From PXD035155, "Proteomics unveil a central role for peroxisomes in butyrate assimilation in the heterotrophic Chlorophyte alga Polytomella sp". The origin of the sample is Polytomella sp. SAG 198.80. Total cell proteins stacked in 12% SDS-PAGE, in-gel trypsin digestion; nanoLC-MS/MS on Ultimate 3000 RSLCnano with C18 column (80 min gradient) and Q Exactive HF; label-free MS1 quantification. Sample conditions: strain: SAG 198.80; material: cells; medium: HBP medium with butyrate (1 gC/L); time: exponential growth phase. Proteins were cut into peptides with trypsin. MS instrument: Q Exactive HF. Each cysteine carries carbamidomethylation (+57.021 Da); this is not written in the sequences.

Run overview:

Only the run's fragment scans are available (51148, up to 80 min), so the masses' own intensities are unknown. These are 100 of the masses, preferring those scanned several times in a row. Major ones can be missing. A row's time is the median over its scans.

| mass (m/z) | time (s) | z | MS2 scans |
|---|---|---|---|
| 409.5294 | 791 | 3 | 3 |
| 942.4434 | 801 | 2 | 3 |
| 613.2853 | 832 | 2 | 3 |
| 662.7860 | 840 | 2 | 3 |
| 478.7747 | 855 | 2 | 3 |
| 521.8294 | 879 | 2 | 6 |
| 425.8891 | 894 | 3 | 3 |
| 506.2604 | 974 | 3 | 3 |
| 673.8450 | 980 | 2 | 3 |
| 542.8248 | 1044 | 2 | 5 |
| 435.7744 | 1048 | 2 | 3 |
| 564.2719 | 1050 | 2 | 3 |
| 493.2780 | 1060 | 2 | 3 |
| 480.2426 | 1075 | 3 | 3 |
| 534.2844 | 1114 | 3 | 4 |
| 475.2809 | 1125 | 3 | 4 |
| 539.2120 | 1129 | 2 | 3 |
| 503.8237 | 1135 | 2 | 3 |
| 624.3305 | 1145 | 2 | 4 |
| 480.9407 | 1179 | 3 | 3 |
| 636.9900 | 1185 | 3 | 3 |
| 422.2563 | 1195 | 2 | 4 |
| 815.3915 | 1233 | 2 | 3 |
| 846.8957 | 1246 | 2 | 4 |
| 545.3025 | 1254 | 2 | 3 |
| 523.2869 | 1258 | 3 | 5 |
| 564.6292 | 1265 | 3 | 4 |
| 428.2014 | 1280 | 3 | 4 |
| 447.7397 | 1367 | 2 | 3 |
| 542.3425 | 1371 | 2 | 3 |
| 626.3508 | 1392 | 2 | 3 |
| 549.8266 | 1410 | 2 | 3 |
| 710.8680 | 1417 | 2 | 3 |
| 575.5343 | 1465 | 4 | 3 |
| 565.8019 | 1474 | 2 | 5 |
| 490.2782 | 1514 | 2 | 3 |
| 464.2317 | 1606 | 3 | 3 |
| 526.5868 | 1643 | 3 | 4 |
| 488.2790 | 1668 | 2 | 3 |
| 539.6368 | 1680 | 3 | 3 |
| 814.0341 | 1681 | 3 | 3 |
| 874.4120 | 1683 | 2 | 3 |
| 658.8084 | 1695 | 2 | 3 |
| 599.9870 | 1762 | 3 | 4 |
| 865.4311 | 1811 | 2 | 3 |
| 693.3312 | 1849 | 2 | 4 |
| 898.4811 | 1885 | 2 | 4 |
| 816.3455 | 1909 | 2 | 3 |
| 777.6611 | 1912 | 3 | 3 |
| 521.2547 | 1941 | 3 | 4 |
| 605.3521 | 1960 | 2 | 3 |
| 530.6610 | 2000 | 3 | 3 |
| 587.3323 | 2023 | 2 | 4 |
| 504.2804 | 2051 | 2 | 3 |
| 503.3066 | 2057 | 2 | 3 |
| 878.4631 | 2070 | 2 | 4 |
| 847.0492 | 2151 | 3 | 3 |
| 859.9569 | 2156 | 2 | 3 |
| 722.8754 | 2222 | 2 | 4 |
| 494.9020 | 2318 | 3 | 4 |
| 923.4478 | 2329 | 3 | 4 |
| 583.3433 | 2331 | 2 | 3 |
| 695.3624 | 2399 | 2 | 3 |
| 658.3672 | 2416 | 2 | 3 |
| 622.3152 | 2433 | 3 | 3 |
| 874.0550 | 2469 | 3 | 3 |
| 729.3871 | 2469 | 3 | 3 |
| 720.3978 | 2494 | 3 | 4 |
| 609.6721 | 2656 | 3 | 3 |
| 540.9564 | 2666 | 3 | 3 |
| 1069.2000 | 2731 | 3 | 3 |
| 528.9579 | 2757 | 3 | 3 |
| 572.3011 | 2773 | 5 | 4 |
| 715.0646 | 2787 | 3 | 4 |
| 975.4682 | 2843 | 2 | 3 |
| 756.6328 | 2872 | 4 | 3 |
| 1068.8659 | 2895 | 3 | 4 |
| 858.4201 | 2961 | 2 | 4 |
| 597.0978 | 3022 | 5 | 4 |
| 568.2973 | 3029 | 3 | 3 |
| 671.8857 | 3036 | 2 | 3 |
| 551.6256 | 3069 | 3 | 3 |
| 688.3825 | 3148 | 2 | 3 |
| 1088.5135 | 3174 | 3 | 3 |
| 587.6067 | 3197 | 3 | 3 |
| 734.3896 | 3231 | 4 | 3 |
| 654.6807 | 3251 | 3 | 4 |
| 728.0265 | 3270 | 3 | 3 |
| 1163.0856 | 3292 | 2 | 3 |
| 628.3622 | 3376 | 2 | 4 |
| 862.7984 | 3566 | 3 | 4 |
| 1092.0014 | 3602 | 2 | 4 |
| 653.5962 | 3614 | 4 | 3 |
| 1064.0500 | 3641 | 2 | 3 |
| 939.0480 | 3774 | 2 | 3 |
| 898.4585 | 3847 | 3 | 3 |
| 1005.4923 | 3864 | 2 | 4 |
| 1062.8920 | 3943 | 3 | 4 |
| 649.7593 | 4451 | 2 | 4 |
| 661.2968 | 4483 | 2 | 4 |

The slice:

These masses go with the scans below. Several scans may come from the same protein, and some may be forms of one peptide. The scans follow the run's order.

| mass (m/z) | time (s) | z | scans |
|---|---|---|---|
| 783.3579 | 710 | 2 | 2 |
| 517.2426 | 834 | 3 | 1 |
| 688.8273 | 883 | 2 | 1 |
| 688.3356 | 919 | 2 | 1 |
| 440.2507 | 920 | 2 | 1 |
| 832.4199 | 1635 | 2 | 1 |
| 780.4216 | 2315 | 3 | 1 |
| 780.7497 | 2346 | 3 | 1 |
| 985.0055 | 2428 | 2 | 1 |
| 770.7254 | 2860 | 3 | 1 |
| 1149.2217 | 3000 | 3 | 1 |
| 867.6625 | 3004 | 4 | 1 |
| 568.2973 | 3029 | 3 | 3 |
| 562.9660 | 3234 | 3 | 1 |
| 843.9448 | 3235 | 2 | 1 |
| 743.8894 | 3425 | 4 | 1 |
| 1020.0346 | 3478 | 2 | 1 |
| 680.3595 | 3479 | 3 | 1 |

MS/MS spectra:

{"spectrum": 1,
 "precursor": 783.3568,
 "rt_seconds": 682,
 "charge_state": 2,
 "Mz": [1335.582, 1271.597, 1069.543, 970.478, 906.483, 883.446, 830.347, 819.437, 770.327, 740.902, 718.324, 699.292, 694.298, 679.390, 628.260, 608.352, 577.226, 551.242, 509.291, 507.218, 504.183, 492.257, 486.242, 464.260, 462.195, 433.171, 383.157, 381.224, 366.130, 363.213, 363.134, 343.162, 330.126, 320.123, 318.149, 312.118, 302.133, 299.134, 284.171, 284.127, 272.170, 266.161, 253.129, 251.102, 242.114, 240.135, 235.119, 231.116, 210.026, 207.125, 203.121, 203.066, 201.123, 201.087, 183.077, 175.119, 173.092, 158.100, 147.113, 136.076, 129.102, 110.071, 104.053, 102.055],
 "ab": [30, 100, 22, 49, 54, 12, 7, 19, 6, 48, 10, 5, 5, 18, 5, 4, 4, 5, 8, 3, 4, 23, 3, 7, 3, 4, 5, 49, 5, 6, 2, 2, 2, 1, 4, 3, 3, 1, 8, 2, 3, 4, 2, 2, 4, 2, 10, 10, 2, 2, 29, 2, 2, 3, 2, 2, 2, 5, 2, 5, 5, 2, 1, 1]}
Match: MVSDYSGM[Oxidation]AVQPHK [99%]
Fragment matches:
y_1	147.113
y_2	284.171
y_3	381.224
y_4	509.291
y_5	608.352
y_6	679.390
y_8	883.446
y_9	970.478
y_12	1335.582
b_2	231.116
b_3	318.149
b_4	433.171
y_1-18	129.102
y_2-18	266.161
y_3-18	363.213
y_4-17	492.257
y_9-64	906.483
y_10-64	1069.543
y_12-64	1271.597
a_2	203.121
int VSD	302.133
int SGM[Oxidation]A	363.134
int SDY	366.130
M immonium	104.053
H immonium	110.071
Y immonium	136.076

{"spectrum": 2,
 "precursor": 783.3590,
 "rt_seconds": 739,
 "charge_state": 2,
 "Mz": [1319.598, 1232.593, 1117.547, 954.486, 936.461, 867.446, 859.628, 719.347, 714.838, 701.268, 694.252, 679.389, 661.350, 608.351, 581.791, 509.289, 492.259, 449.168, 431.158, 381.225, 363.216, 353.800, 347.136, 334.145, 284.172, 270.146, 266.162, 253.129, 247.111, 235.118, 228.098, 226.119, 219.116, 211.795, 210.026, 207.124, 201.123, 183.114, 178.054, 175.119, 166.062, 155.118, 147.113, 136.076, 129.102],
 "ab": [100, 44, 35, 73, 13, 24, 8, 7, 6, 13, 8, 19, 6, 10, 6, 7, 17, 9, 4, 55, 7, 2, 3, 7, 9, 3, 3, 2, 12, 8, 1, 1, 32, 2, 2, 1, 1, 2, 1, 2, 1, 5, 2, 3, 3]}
Same precursor as scan 1. A modification may sit on another residue here, which would move the fragments between the two sites. Shared peaks include scan 1's y_1, y_2, y_3, y_4, y_5 and y_6.
Match: M[Oxidation]VSDYSGMAVQPHK [99%]
Fragment matches:
y_1	147.113
y_2	284.172
y_3	381.225
y_4	509.289
y_5	608.351
y_6	679.389
y_8	867.446
y_9	954.486
y_10	1117.547
y_12	1319.598
b_2	247.111
b_3	334.145
b_4	449.168
y_1-18	129.102
y_2-18	266.162
y_3-18	363.216
y_4-17	492.259
y_9-18	936.461
b_2-64	183.114
b_3-64	270.146
b_4-18	431.158
a_2	219.116
int PH-28	207.124
int QP	226.119
int PH	235.118
int SGMA	347.136
Y immonium	136.076

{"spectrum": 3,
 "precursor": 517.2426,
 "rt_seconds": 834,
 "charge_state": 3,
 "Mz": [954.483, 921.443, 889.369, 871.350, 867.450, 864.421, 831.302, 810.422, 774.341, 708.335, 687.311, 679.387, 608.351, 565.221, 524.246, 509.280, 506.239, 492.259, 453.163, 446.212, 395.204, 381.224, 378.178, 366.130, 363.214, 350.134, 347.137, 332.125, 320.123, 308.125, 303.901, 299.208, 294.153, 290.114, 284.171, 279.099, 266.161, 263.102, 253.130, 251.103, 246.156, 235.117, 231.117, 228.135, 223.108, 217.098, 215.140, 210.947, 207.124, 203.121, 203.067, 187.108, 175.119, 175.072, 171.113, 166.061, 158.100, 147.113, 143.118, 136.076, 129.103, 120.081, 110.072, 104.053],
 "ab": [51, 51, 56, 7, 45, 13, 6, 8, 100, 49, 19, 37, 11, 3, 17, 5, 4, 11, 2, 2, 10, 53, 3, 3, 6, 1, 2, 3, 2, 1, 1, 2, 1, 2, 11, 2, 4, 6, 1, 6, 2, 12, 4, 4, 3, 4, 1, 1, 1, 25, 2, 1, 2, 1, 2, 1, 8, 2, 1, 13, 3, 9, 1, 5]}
Against scan 1, the neutral mass is about 15.99 Da lighter. Recurring here: that scan's b_2, y_1, y_2, y_3, y_4, y_5 and y_6. Moved by the same mass: that scan's y_8 to 867.450, y_9 to 954.483.
Match: MVSDYSGMAVQPHK [99%]
Fragment matches:
y_1	147.113
y_2	284.171
y_3	381.224
y_4	509.280
y_5	608.351
y_6	679.387
y_7	810.422
y_8	867.450
y_9	954.483
b_2	231.117
y_1-18	129.103
y_2-18	266.161
y_3-18	363.214
y_4-17	492.259
a_2	203.121
int YSG-18	290.114
int YSG	308.125
int SGMA	347.137
int SDY	366.130
int SDYS	453.163
M immonium	104.053
H immonium	110.072
Y immonium	136.076

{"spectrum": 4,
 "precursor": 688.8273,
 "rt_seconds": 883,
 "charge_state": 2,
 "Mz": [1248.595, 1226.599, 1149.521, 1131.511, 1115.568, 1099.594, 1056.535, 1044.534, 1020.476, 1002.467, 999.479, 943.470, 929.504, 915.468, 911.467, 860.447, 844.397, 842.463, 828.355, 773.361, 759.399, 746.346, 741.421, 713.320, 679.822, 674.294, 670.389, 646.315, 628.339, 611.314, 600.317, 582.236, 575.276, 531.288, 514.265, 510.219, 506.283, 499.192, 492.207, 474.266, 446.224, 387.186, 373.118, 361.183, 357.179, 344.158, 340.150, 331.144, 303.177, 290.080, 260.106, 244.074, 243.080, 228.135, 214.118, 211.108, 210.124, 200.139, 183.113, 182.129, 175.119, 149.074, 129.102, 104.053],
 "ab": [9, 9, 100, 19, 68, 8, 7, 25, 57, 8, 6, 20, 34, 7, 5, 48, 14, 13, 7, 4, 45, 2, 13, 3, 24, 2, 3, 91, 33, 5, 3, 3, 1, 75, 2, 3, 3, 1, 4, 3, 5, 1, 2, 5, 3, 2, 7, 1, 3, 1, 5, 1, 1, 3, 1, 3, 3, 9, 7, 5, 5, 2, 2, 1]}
Match: QVECTIN[Deamidated]GIGER [99%]
Fragment matches:
y_1	175.119
y_3	361.183
y_4	474.266
y_5	531.288
y_6	646.315
y_7	759.399
y_8	860.447
y_9	1020.476
y_10	1149.521
y_11	1248.595
b_2	228.135
b_3	357.179
y_3-17	344.158
y_5-17	514.265
y_9-18	1002.467
y_10-18	1131.511
b_2-18	210.124
b_2-17	211.108
b_3-17	340.150
b_4-18	499.192
b_7-18	828.355
a_2	200.139
prec-18(2+)	679.822
int EC	290.080
int TIN[Deamidated]G	387.186

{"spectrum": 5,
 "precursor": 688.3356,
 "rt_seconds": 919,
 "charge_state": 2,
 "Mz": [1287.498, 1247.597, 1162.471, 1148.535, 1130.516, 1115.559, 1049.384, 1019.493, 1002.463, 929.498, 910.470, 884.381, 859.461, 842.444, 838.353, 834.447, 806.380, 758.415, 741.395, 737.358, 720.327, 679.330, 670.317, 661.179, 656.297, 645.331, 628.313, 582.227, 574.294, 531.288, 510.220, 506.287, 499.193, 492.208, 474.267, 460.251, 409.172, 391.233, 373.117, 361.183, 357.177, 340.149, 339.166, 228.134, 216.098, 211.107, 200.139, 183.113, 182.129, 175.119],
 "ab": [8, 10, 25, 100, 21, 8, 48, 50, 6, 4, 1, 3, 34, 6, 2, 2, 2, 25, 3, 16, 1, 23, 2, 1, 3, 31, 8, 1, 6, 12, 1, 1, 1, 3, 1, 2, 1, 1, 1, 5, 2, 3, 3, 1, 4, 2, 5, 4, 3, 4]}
Relative to scan 4, this peptide measures about 0.98 Da lighter. Shared peaks include that scan's b_2, b_3, y_1, y_3, y_4 and y_5. Moved by the same mass: scan 4's y_6 to 645.331, y_7 to 758.415, y_8 to 859.461, y_9 to 1019.493, y_10 to 1148.535.
Match: QVECTINGIGER [99%]
Fragment matches:
y_1	175.119
y_3	361.183
y_4	474.267
y_5	531.288
y_6	645.331
y_7	758.415
y_8	859.461
y_9	1019.493
y_10	1148.535
y_11	1247.597
b_2	228.134
b_3	357.177
y_7-17	741.395
y_8-17	842.444
y_9-17	1002.463
y_10-18	1130.516
b_2-17	211.107
b_3-18	339.166
b_3-17	340.149
b_4-18	499.193
a_2	200.139
prec-18(2+)	679.330

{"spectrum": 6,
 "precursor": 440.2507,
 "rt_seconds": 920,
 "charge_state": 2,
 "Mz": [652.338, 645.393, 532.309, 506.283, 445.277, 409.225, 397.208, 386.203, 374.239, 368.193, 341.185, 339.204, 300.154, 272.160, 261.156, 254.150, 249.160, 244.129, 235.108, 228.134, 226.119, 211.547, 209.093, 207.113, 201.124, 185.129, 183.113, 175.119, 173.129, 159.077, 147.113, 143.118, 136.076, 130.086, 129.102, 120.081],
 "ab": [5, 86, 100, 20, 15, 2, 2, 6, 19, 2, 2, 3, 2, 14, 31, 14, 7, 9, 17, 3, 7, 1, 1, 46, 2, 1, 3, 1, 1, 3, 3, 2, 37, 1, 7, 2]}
Match: AYISALNK [99%]
Fragment matches:
y_1	147.113
y_2	261.156
y_3	374.239
y_4	445.277
y_5	532.309
y_6	645.393
b_2	235.108
y_1-18	129.102
y_1-17	130.086
y_2-17	244.129
a_2	207.113
int SA	159.077
int IS-28	173.129
int IS-18	183.113
int AL	185.129
int IS	201.124
int LN	228.134
int ISA-18	254.150
int ISA	272.160
int SALN	386.203
Y immonium	136.076

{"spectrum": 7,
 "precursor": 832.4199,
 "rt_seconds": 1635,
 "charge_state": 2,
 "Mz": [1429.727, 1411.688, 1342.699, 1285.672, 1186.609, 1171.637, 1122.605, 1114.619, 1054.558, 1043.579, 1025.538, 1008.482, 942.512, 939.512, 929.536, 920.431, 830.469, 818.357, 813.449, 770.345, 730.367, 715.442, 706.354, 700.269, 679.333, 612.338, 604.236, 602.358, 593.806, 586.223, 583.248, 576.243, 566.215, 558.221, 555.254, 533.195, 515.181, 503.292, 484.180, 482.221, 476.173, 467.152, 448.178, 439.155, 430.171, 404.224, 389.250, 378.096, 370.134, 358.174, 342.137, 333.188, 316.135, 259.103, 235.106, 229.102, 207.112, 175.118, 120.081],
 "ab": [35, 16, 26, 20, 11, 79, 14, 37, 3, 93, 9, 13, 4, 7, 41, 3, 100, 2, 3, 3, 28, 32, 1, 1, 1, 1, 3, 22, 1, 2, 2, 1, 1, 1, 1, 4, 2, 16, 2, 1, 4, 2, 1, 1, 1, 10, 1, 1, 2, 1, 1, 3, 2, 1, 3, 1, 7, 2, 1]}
Match: SFSGNGANVDIVVASAR [99%]
Fragment matches:
y_1	175.118
y_3	333.188
y_4	404.224
y_5	503.292
y_6	602.358
y_7	715.442
y_8	830.469
y_9	929.536
y_10	1043.579
y_11	1114.619
y_12	1171.637
y_13	1285.672
y_14	1342.699
y_15	1429.727
b_2	235.106
y_8-17	813.449
b_5-17	476.173
b_6-17	533.195
b_7-17	604.236
a_2	207.112
int SGN	259.103
F immonium	120.081

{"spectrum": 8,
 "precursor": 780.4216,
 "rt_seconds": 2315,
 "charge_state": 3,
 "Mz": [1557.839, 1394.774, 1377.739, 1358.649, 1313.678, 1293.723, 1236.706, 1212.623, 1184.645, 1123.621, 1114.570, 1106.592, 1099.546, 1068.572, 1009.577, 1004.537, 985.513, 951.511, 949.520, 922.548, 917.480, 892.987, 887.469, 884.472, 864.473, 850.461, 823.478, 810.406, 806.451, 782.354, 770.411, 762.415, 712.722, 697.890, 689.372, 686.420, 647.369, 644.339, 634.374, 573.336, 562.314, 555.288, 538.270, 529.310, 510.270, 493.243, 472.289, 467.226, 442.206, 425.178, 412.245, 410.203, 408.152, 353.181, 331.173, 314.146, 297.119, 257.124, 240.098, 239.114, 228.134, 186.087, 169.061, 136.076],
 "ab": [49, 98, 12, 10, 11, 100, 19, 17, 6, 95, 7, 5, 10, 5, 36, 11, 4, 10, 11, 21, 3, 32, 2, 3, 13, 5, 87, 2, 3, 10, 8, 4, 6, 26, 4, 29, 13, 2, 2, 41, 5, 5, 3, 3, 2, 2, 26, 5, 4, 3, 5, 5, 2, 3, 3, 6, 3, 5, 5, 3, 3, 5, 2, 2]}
Match: GQQQLGGLYTGINSVHITPLSR [99%]
Fragment matches:
y_4	472.289
y_5	573.336
y_6	686.420
y_7	823.478
y_7(2+)	412.245
y_8	922.548
y_9	1009.577
y_10	1123.621
y_10(2+)	562.314
y_11	1236.706
y_12	1293.723
y_12(2+)	647.369
y_13	1394.774
y_13(2+)	697.890
y_14	1557.839
y_16(2+)	864.473
y_17(2+)	892.987
y_18(2+)	949.520
b_2	186.087
b_3	314.146
b_4	442.206
b_5	555.288
y_4-17(2+)	228.134
y_7-17	806.451
y_10-17	1106.592
y_13-17	1377.739
y_13-17(2+)	689.372
y_14-18(2+)	770.411
y_17-17(2+)	884.472
y_20-18(2+)	1068.572
b_2-17	169.061
b_3-17	297.119
b_4-17	425.178
int QQ	257.124
Y immonium	136.076
Another precursor seems to contribute: AMDEYTSEIFLGGK, 2+, precursor 780.87. Ions: y_8 850.461, y_9 951.511, y_10 1114.570, y_12 1358.649

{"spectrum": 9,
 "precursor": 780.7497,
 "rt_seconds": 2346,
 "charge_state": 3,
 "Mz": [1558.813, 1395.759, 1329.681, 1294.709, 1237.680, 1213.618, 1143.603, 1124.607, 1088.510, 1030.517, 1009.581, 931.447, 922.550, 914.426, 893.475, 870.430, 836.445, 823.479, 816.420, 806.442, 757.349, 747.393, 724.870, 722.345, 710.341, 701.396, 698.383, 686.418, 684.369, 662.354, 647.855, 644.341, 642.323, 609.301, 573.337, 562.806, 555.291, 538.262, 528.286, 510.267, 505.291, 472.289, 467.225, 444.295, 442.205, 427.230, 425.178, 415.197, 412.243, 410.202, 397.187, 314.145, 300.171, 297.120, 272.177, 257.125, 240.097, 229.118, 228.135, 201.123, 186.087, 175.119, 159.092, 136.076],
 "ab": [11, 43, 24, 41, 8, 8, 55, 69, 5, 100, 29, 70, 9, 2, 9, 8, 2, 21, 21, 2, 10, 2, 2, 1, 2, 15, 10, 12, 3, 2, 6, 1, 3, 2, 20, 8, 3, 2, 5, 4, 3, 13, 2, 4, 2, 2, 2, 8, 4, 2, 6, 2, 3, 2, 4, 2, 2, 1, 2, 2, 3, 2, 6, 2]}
Compared with scan 8, this peptide measures about 0.98 Da heavier. The peaks in common include that scan's b_5, y_4, y_5, y_6, y_7, y_7(2+), y_8 and y_9. Shifted by that mass, divided by the ion's charge: that scan's y_10 to 1124.607, y_10(2+) to 562.806, y_11 to 1237.680, y_12 to 1294.709, y_12(2+) to 647.855.
Match: GQQQLGGLYTGIN[Deamidated]SVHITPLSR [99%]
Fragment matches:
y_1	175.119
y_4	472.289
y_5	573.337
y_6	686.418
y_7	823.479
y_7(2+)	412.243
y_8	922.550
y_9	1009.581
y_9(2+)	505.291
y_10	1124.607
y_10(2+)	562.806
y_11	1237.680
y_12	1294.709
y_12(2+)	647.855
y_13	1395.759
y_13(2+)	698.383
y_14	1558.813
y_17(2+)	893.475
b_2	186.087
b_3	314.145
b_4	442.205
b_5	555.291
y_4-17(2+)	228.135
y_7-17	806.442
b_3-17	297.120
b_4-17	425.178
b_5-17	538.262
int LS	201.123
int IN[Deamidated]	229.118
int QQ	257.125
int QQLG	427.230
Y immonium	136.076

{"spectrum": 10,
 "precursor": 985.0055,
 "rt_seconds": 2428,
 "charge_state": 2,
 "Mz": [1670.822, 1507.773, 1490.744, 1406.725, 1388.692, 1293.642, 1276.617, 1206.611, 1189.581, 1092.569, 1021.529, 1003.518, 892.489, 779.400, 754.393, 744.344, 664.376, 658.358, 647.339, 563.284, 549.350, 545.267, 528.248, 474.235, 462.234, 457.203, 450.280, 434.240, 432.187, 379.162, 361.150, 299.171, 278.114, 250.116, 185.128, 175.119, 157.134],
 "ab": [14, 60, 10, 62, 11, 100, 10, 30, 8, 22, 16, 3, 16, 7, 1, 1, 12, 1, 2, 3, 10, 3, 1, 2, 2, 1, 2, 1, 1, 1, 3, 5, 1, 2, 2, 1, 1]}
Match: ALNYTLSNAELDDVFKR [99%]
Fragment matches:
y_1	175.119
y_3	450.280
y_4	549.350
y_5	664.376
y_6	779.400
y_7	892.489
y_8	1021.529
y_9	1092.569
y_10	1206.611
y_11	1293.642
y_12	1406.725
y_13	1507.773
y_13(2+)	754.393
y_14	1670.822
b_2	185.128
b_3	299.171
b_4	462.234
b_5	563.284
y_8-18	1003.518
y_10-17	1189.581
y_11-17	1276.617
y_13-17	1490.744
b_5-18	545.267
b_6-18	658.358
a_2	157.134
a_4	434.240
int NY	278.114
int NYT-18	361.150
int NYT	379.162

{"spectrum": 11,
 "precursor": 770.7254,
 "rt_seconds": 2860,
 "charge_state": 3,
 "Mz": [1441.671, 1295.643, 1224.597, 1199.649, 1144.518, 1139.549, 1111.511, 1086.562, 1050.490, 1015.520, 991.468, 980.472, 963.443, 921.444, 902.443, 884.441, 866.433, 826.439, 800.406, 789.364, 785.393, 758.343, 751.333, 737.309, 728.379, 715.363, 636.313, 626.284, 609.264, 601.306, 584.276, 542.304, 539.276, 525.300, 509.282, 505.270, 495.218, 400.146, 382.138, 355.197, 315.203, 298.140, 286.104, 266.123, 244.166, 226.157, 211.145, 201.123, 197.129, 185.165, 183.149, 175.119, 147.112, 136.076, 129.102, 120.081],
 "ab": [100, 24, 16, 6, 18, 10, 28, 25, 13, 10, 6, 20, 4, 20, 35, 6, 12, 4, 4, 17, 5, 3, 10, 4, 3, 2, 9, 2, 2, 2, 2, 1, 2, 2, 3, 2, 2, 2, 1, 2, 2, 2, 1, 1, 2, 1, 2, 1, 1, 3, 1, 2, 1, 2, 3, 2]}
Match: KSITDEDILALMNDELHQPK [99%]
Fragment matches:
y_1	147.112
y_2	244.166
y_4	509.282
y_7	866.433
y_8	980.472
y_9	1111.511
y_10	1224.597
y_11	1295.643
y_17(2+)	991.468
b_7	789.364
b_8	902.443
b_9	1015.520
b_10	1086.562
b_11	1199.649
y_1-18	129.102
y_3-17	355.197
y_8-17	963.443
b_8-18	884.441
int SI	201.123
int HQ	266.123
int DELH	495.218

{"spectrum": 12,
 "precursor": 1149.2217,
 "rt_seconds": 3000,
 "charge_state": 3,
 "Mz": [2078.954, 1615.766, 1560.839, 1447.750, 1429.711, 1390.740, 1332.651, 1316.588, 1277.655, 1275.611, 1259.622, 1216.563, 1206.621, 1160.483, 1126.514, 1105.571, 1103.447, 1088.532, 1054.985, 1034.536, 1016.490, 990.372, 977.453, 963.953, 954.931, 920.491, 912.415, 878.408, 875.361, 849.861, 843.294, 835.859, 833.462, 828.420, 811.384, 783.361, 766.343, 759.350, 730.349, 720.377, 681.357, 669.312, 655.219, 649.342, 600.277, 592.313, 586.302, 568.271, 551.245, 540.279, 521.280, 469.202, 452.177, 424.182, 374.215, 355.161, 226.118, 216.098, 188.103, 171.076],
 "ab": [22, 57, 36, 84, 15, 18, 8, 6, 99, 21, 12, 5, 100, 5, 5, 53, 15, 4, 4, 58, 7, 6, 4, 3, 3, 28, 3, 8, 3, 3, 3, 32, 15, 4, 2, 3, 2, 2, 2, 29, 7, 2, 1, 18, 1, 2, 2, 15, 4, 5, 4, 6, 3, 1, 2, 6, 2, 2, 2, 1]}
Match: NTPGAENVIFSTHCQNDLGLATANSLAGAFAGAR [99%]
Fragment matches:
y_4	374.215
y_5	521.280
y_6	592.313
y_7	649.342
y_8	720.377
y_9	833.462
y_10	920.491
y_11	1034.536
y_12	1105.571
y_13	1206.621
y_14	1277.655
y_15	1390.740
y_16	1447.750
y_17	1560.839
y_25(2+)	1275.611
y_32(2+)	1615.766
b_2	216.098
b_8	783.361
y_28-18(2+)	1429.711
b_5-17	424.182
b_8-17	766.343
a_2	188.103
int PGA	226.118
int PGAE	355.161
int PGAEN	469.202
int PGAENV	568.271

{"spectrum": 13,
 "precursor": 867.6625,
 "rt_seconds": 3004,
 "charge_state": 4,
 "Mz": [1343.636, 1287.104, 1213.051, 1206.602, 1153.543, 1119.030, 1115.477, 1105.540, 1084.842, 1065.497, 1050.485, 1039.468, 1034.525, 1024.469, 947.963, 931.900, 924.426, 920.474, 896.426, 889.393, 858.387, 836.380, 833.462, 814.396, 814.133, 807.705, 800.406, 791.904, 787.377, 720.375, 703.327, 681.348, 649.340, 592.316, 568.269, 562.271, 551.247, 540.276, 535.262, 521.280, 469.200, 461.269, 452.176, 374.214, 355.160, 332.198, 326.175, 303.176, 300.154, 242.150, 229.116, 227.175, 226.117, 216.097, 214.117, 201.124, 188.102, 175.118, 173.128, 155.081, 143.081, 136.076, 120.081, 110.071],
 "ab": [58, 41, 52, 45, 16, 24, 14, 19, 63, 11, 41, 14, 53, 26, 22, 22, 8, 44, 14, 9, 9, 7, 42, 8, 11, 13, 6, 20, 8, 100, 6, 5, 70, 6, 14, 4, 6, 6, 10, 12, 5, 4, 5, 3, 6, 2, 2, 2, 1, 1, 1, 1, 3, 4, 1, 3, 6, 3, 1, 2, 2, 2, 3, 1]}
Match: NTPGAENVIFSTHCQNDLGLATANSLAGAFAGAR with a sodium ion in place of a proton (+21.982 Da) (unlocalised) [40%]
Fragment matches:
y_1	175.118
y_3	303.176
y_4	374.214
y_5	521.280
y_6	592.316
y_7	649.340
y_8	720.375
y_9	833.462
y_11	1034.525
y_13	1206.602
y_21(2+)	1050.485
y_22(2+)	1119.030
y_24(2+)	1213.051
y_32(3+)	1084.842
b_2	216.097
b_19(2+)	1039.468
a_2	188.102
int PG	155.081
int SL-28	173.128
int SL	201.124
int NV	214.117
int PGA	226.117
int GLA	242.150
int PGAE	355.160
int PGAEN	469.200
int PGAENV	568.269
H immonium	110.071
F immonium	120.081

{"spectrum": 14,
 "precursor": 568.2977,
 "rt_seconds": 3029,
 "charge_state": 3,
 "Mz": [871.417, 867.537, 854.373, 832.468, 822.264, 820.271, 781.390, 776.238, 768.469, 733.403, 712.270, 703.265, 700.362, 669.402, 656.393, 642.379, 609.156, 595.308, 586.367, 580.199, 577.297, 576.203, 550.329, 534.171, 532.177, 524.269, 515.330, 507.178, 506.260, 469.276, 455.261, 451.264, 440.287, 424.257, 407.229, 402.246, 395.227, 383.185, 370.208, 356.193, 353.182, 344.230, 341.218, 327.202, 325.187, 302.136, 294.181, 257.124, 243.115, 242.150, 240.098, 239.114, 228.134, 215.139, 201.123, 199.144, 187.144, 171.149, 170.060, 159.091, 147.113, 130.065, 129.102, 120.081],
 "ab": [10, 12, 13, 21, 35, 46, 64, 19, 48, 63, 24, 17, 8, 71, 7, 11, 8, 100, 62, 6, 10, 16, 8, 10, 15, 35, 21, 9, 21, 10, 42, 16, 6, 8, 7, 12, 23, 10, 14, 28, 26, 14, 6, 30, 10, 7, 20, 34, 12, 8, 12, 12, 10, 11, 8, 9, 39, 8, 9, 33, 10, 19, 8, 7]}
Match: AGNASLEEVVM[Oxidation]AINLR [90%]
Fragment matches:
y_3	402.246
y_4	515.330
y_5	586.367
y_6	733.403
y_7	832.468
b_9	871.417
y_6-64	669.402
y_7-64	768.469
y_8-64	867.537
int INL	341.218

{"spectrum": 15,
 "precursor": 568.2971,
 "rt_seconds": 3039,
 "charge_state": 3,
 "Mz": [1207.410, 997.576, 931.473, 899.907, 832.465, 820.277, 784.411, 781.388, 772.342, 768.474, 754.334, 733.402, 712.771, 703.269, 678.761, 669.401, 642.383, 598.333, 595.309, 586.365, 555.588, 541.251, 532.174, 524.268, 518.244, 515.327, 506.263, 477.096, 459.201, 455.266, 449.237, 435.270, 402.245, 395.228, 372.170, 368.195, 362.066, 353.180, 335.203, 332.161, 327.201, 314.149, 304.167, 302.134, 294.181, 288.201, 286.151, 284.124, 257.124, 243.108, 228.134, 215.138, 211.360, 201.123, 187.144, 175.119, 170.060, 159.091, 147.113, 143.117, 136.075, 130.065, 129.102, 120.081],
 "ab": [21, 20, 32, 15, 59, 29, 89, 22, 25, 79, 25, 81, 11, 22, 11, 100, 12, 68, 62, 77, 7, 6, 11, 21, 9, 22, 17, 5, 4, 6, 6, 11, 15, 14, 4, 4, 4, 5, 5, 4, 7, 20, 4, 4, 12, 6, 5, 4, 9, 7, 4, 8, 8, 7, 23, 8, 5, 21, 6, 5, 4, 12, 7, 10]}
The same precursor as scan 14 and at about the same time. Recurring here: that scan's y_3, y_4, y_5, y_6 and y_7.
Match: AGNASLEEVVM[Oxidation]AINLR [99%]
Fragment matches:
y_1	175.119
y_2	288.201
y_3	402.245
y_4	515.327
y_5	586.365
y_6	733.402
y_7	832.465
y_10(2+)	595.309
b_3	243.108
b_4	314.149
b_8	772.342
y_6-64	669.401
y_7-64	768.474
b_8-18	754.334
a_4	286.151
int M[Oxidation]AI	332.161

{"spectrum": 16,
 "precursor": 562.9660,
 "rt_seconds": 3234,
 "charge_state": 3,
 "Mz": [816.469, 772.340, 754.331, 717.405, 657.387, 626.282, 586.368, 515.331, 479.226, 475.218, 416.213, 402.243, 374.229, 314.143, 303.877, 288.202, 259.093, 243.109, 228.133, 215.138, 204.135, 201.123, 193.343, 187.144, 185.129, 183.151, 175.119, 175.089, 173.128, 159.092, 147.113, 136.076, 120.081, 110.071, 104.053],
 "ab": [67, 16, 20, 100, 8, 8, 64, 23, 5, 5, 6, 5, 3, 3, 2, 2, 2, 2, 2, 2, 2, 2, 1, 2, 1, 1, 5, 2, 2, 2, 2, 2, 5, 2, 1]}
Compared with scan 15, this peptide measures about 15.99 Da lighter. Shared peaks include that scan's b_3, b_4, b_8, y_1, y_2, y_3, y_4 and y_5. Shifted by that mass: scan 15's y_6 to 717.405, y_7 to 816.469.
Match: AGNASLEEVVMAINLR [99%]
Fragment matches:
y_1	175.119
y_2	288.202
y_3	402.243
y_4	515.331
y_5	586.368
y_6	717.405
y_7	816.469
b_3	243.109
b_4	314.143
b_8	772.340
b_7-17	626.282
b_8-18	754.331
int SL-28	173.128
int AI	185.129
int SL	201.123
int IN	228.133
int EE	259.093
M immonium	104.053

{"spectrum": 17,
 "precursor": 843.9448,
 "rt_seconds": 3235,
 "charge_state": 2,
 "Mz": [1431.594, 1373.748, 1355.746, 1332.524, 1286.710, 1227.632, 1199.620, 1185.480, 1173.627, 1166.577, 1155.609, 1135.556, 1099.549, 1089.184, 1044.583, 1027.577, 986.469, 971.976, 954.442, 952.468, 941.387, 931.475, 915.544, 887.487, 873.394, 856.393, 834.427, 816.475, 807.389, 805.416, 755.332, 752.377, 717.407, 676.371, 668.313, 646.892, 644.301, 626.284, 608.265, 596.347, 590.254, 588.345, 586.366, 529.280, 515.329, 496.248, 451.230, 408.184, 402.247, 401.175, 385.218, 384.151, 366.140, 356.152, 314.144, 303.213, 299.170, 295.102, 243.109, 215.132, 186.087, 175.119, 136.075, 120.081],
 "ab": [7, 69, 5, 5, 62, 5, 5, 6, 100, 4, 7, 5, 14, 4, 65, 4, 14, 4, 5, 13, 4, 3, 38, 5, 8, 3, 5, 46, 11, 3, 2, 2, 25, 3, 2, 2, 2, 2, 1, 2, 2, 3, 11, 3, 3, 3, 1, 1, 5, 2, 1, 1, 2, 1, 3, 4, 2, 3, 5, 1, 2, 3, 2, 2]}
The same neutral mass as scan 16, at another charge and at about the same time. Recurring here: scan 16's b_3, b_4, y_1, y_3, y_4, y_5, y_6 and y_7.
Match: AGNASLEEVVMAINLR [99%]
Fragment matches:
y_1	175.119
y_3	402.247
y_4	515.329
y_5	586.366
y_6	717.407
y_7	816.475
y_8	915.544
y_9	1044.583
y_10	1173.627
y_11	1286.710
y_12	1373.748
b_3	243.109
b_4	314.144
b_5	401.175
y_3-17	385.218
y_10-18	1155.609
b_5-17	384.151
b_6-18	496.248
b_10-18	952.468
int NA	186.087
int AIN	299.170

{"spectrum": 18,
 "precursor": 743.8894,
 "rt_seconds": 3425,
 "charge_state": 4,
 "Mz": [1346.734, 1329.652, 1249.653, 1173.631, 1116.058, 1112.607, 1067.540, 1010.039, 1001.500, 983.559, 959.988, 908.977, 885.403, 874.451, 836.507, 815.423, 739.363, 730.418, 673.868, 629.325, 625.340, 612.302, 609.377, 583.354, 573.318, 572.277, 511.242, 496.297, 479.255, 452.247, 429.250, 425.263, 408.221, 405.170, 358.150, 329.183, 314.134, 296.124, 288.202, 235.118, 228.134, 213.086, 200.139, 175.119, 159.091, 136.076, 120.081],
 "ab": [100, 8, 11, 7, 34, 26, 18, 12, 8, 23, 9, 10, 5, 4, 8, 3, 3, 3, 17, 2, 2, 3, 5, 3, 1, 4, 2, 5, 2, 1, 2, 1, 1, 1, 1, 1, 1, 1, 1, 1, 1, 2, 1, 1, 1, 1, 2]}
Match: AGATTLNIPDTTGWNLPHEFGGLIAHLR [99%]
Fragment matches:
y_1	175.119
y_2	288.202
y_3	425.263
y_4	496.297
y_5	609.377
y_8	836.507
y_9	983.559
y_10	1112.607
y_11(2+)	625.340
y_12	1346.734
y_12(2+)	673.868
y_13(2+)	730.418
y_16(2+)	908.977
y_18(2+)	1010.039
y_19(2+)	1067.540
y_20(2+)	1116.058
b_7	629.325
y_18-17(2+)	1001.500
b_7-17	612.302
int LN-28	200.139
int PD	213.086
int LN	228.134
int PH	235.118
int PDT-18	296.124
int PDT	314.134
int TLN	329.183
int GWN	358.150
F immonium	120.081
W immonium	159.091

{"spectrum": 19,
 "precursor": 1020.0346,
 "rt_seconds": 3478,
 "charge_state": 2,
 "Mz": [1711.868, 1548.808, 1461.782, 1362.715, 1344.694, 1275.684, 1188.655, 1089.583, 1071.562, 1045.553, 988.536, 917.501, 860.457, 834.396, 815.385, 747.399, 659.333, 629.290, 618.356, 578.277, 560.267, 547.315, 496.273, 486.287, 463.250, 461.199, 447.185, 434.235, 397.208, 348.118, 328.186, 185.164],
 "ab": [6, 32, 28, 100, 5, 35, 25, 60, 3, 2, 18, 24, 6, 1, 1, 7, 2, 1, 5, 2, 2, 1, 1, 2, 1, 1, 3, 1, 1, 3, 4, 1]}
Match: LVDYSVSSVTAGIEALASTR [99%]
Fragment matches:
y_4	434.235
y_5	547.315
y_6	618.356
y_7	747.399
y_9	917.501
y_10	988.536
y_11	1089.583
y_12	1188.655
y_13	1275.684
y_14	1362.715
y_15	1461.782
y_16	1548.808
y_17	1711.868
b_3	328.186
b_5	578.277
y_11-18	1071.562
y_14-18	1344.694
b_5-18	560.267
b_6-18	659.333
a_2	185.164

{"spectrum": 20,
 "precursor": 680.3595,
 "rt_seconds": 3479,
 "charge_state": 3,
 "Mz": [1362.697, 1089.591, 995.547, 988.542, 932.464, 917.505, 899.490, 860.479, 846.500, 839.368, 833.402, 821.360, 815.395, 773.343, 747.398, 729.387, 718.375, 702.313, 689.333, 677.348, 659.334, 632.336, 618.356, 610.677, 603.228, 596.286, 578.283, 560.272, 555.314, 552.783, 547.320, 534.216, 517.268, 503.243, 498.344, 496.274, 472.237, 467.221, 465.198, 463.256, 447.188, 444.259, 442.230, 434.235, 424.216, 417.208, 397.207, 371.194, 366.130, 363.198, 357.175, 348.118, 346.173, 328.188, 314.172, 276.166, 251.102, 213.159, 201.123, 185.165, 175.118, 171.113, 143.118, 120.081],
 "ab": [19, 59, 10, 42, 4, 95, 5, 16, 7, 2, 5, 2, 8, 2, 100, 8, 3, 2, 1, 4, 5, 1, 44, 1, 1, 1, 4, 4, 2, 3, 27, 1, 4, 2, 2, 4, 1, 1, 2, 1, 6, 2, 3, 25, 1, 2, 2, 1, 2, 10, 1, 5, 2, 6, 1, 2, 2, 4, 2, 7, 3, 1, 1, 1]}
The same neutral mass as scan 19, at another charge and at about the same time. Recurring here: scan 19's b_5, y_4, y_5, y_6, y_7, y_9, y_10 and y_11.
Match: LVDYSVSSVTAGIEALASTR [99%]
Fragment matches:
y_1	175.118
y_2	276.166
y_3	363.198
y_4	434.235
y_5	547.320
y_6	618.356
y_7	747.398
y_8	860.479
y_9	917.505
y_10	988.542
y_11	1089.591
b_2	213.159
b_3	328.188
b_5	578.283
b_6	677.348
y_3-17	346.173
y_4-17	417.208
y_7-18	729.387
y_9-18	899.490
b_5-18	560.272
b_6-18	659.334
b_8-18	833.402
b_9-18	932.464
a_2	185.165
int GI-28	143.118
int GI	171.113
int VT	201.123
int YS	251.102
int IEA	314.172
int DYS-18	348.118
int DYS	366.130
int AGIE	371.194
int VDYS	465.198

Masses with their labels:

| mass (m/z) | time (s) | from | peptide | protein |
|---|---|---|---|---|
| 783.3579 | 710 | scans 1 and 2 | M[Oxidation]VSDYSGMAVQPHK | 2-isopropylmalate synthase (A0A7S0VD69) |
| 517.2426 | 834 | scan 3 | MVSDYSGMAVQPHK | 2-isopropylmalate synthase (A0A7S0VD69) |
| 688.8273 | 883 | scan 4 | QVECTIN[Deamidated]GIGER | 2-isopropylmalate synthase (A0A7S0VD69) |
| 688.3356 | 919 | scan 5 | QVECTINGIGER | 2-isopropylmalate synthase (A0A7S0VD69) |
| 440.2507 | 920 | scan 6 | AYISALNK | 2-isopropylmalate synthase (A0A7S0VD69) |
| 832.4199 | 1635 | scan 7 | SFSGNGANVDIVVASAR | 2-isopropylmalate synthase (A0A7S0VD69) |
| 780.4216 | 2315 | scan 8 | GQQQLGGLYTGINSVHITPLSR | 2-isopropylmalate synthase (A0A7S0VD69) |
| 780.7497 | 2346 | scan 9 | GQQQLGGLYTGIN[Deamidated]SVHITPLSR | 2-isopropylmalate synthase (A0A7S0VD69) |
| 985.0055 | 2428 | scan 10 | ALNYTLSNAELDDVFKR | 2-isopropylmalate synthase (A0A7S0VD69) |
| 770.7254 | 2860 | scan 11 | KSITDEDILALMNDELHQPK | 2-isopropylmalate synthase (A0A7S0VD69) |
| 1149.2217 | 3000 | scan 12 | NTPGAENVIFSTHCQNDLGLATANSLAGAFAGAR | 2-isopropylmalate synthase (A0A7S0VD69) |
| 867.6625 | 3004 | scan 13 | NTPGAENVIFSTHCQNDLGLATANSLAGAFAGAR plus a sodium ion in place of a proton (+21.982 Da), site not determined (only a guess) | 2-isopropylmalate synthase (A0A7S0VD69), if the peptide is right |
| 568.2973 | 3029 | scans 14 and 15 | AGNASLEEVVM[Oxidation]AINLR | 2-isopropylmalate synthase (A0A7S0VD69) |
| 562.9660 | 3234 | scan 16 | AGNASLEEVVMAINLR | 2-isopropylmalate synthase (A0A7S0VD69) |
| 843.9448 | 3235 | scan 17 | AGNASLEEVVMAINLR | 2-isopropylmalate synthase (A0A7S0VD69) |
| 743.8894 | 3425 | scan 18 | AGATTLNIPDTTGWNLPHEFGGLIAHLR | 2-isopropylmalate synthase (A0A7S0VD69) |
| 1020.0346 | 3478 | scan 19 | LVDYSVSSVTAGIEALASTR | 2-isopropylmalate synthase (A0A7S0VD69) |
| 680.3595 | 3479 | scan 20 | LVDYSVSSVTAGIEALASTR | 2-isopropylmalate synthase (A0A7S0VD69) |

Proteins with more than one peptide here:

- Scans 1, 2, 3, 4, 5, 6, 7, 8, 9, 10, 11, 12, 14, 15, 16, 17, 18, 19 and 20: 11 peptides of 2-isopropylmalate synthase (PPAR00522_LOCUS18002, A0A7S0VD69, Polytomella parva). These scans cover residues 223-250, 252-349, 411-427, 436-455, 514-533 and 559-583 of its 606 residues. Scan 13 may belong here too.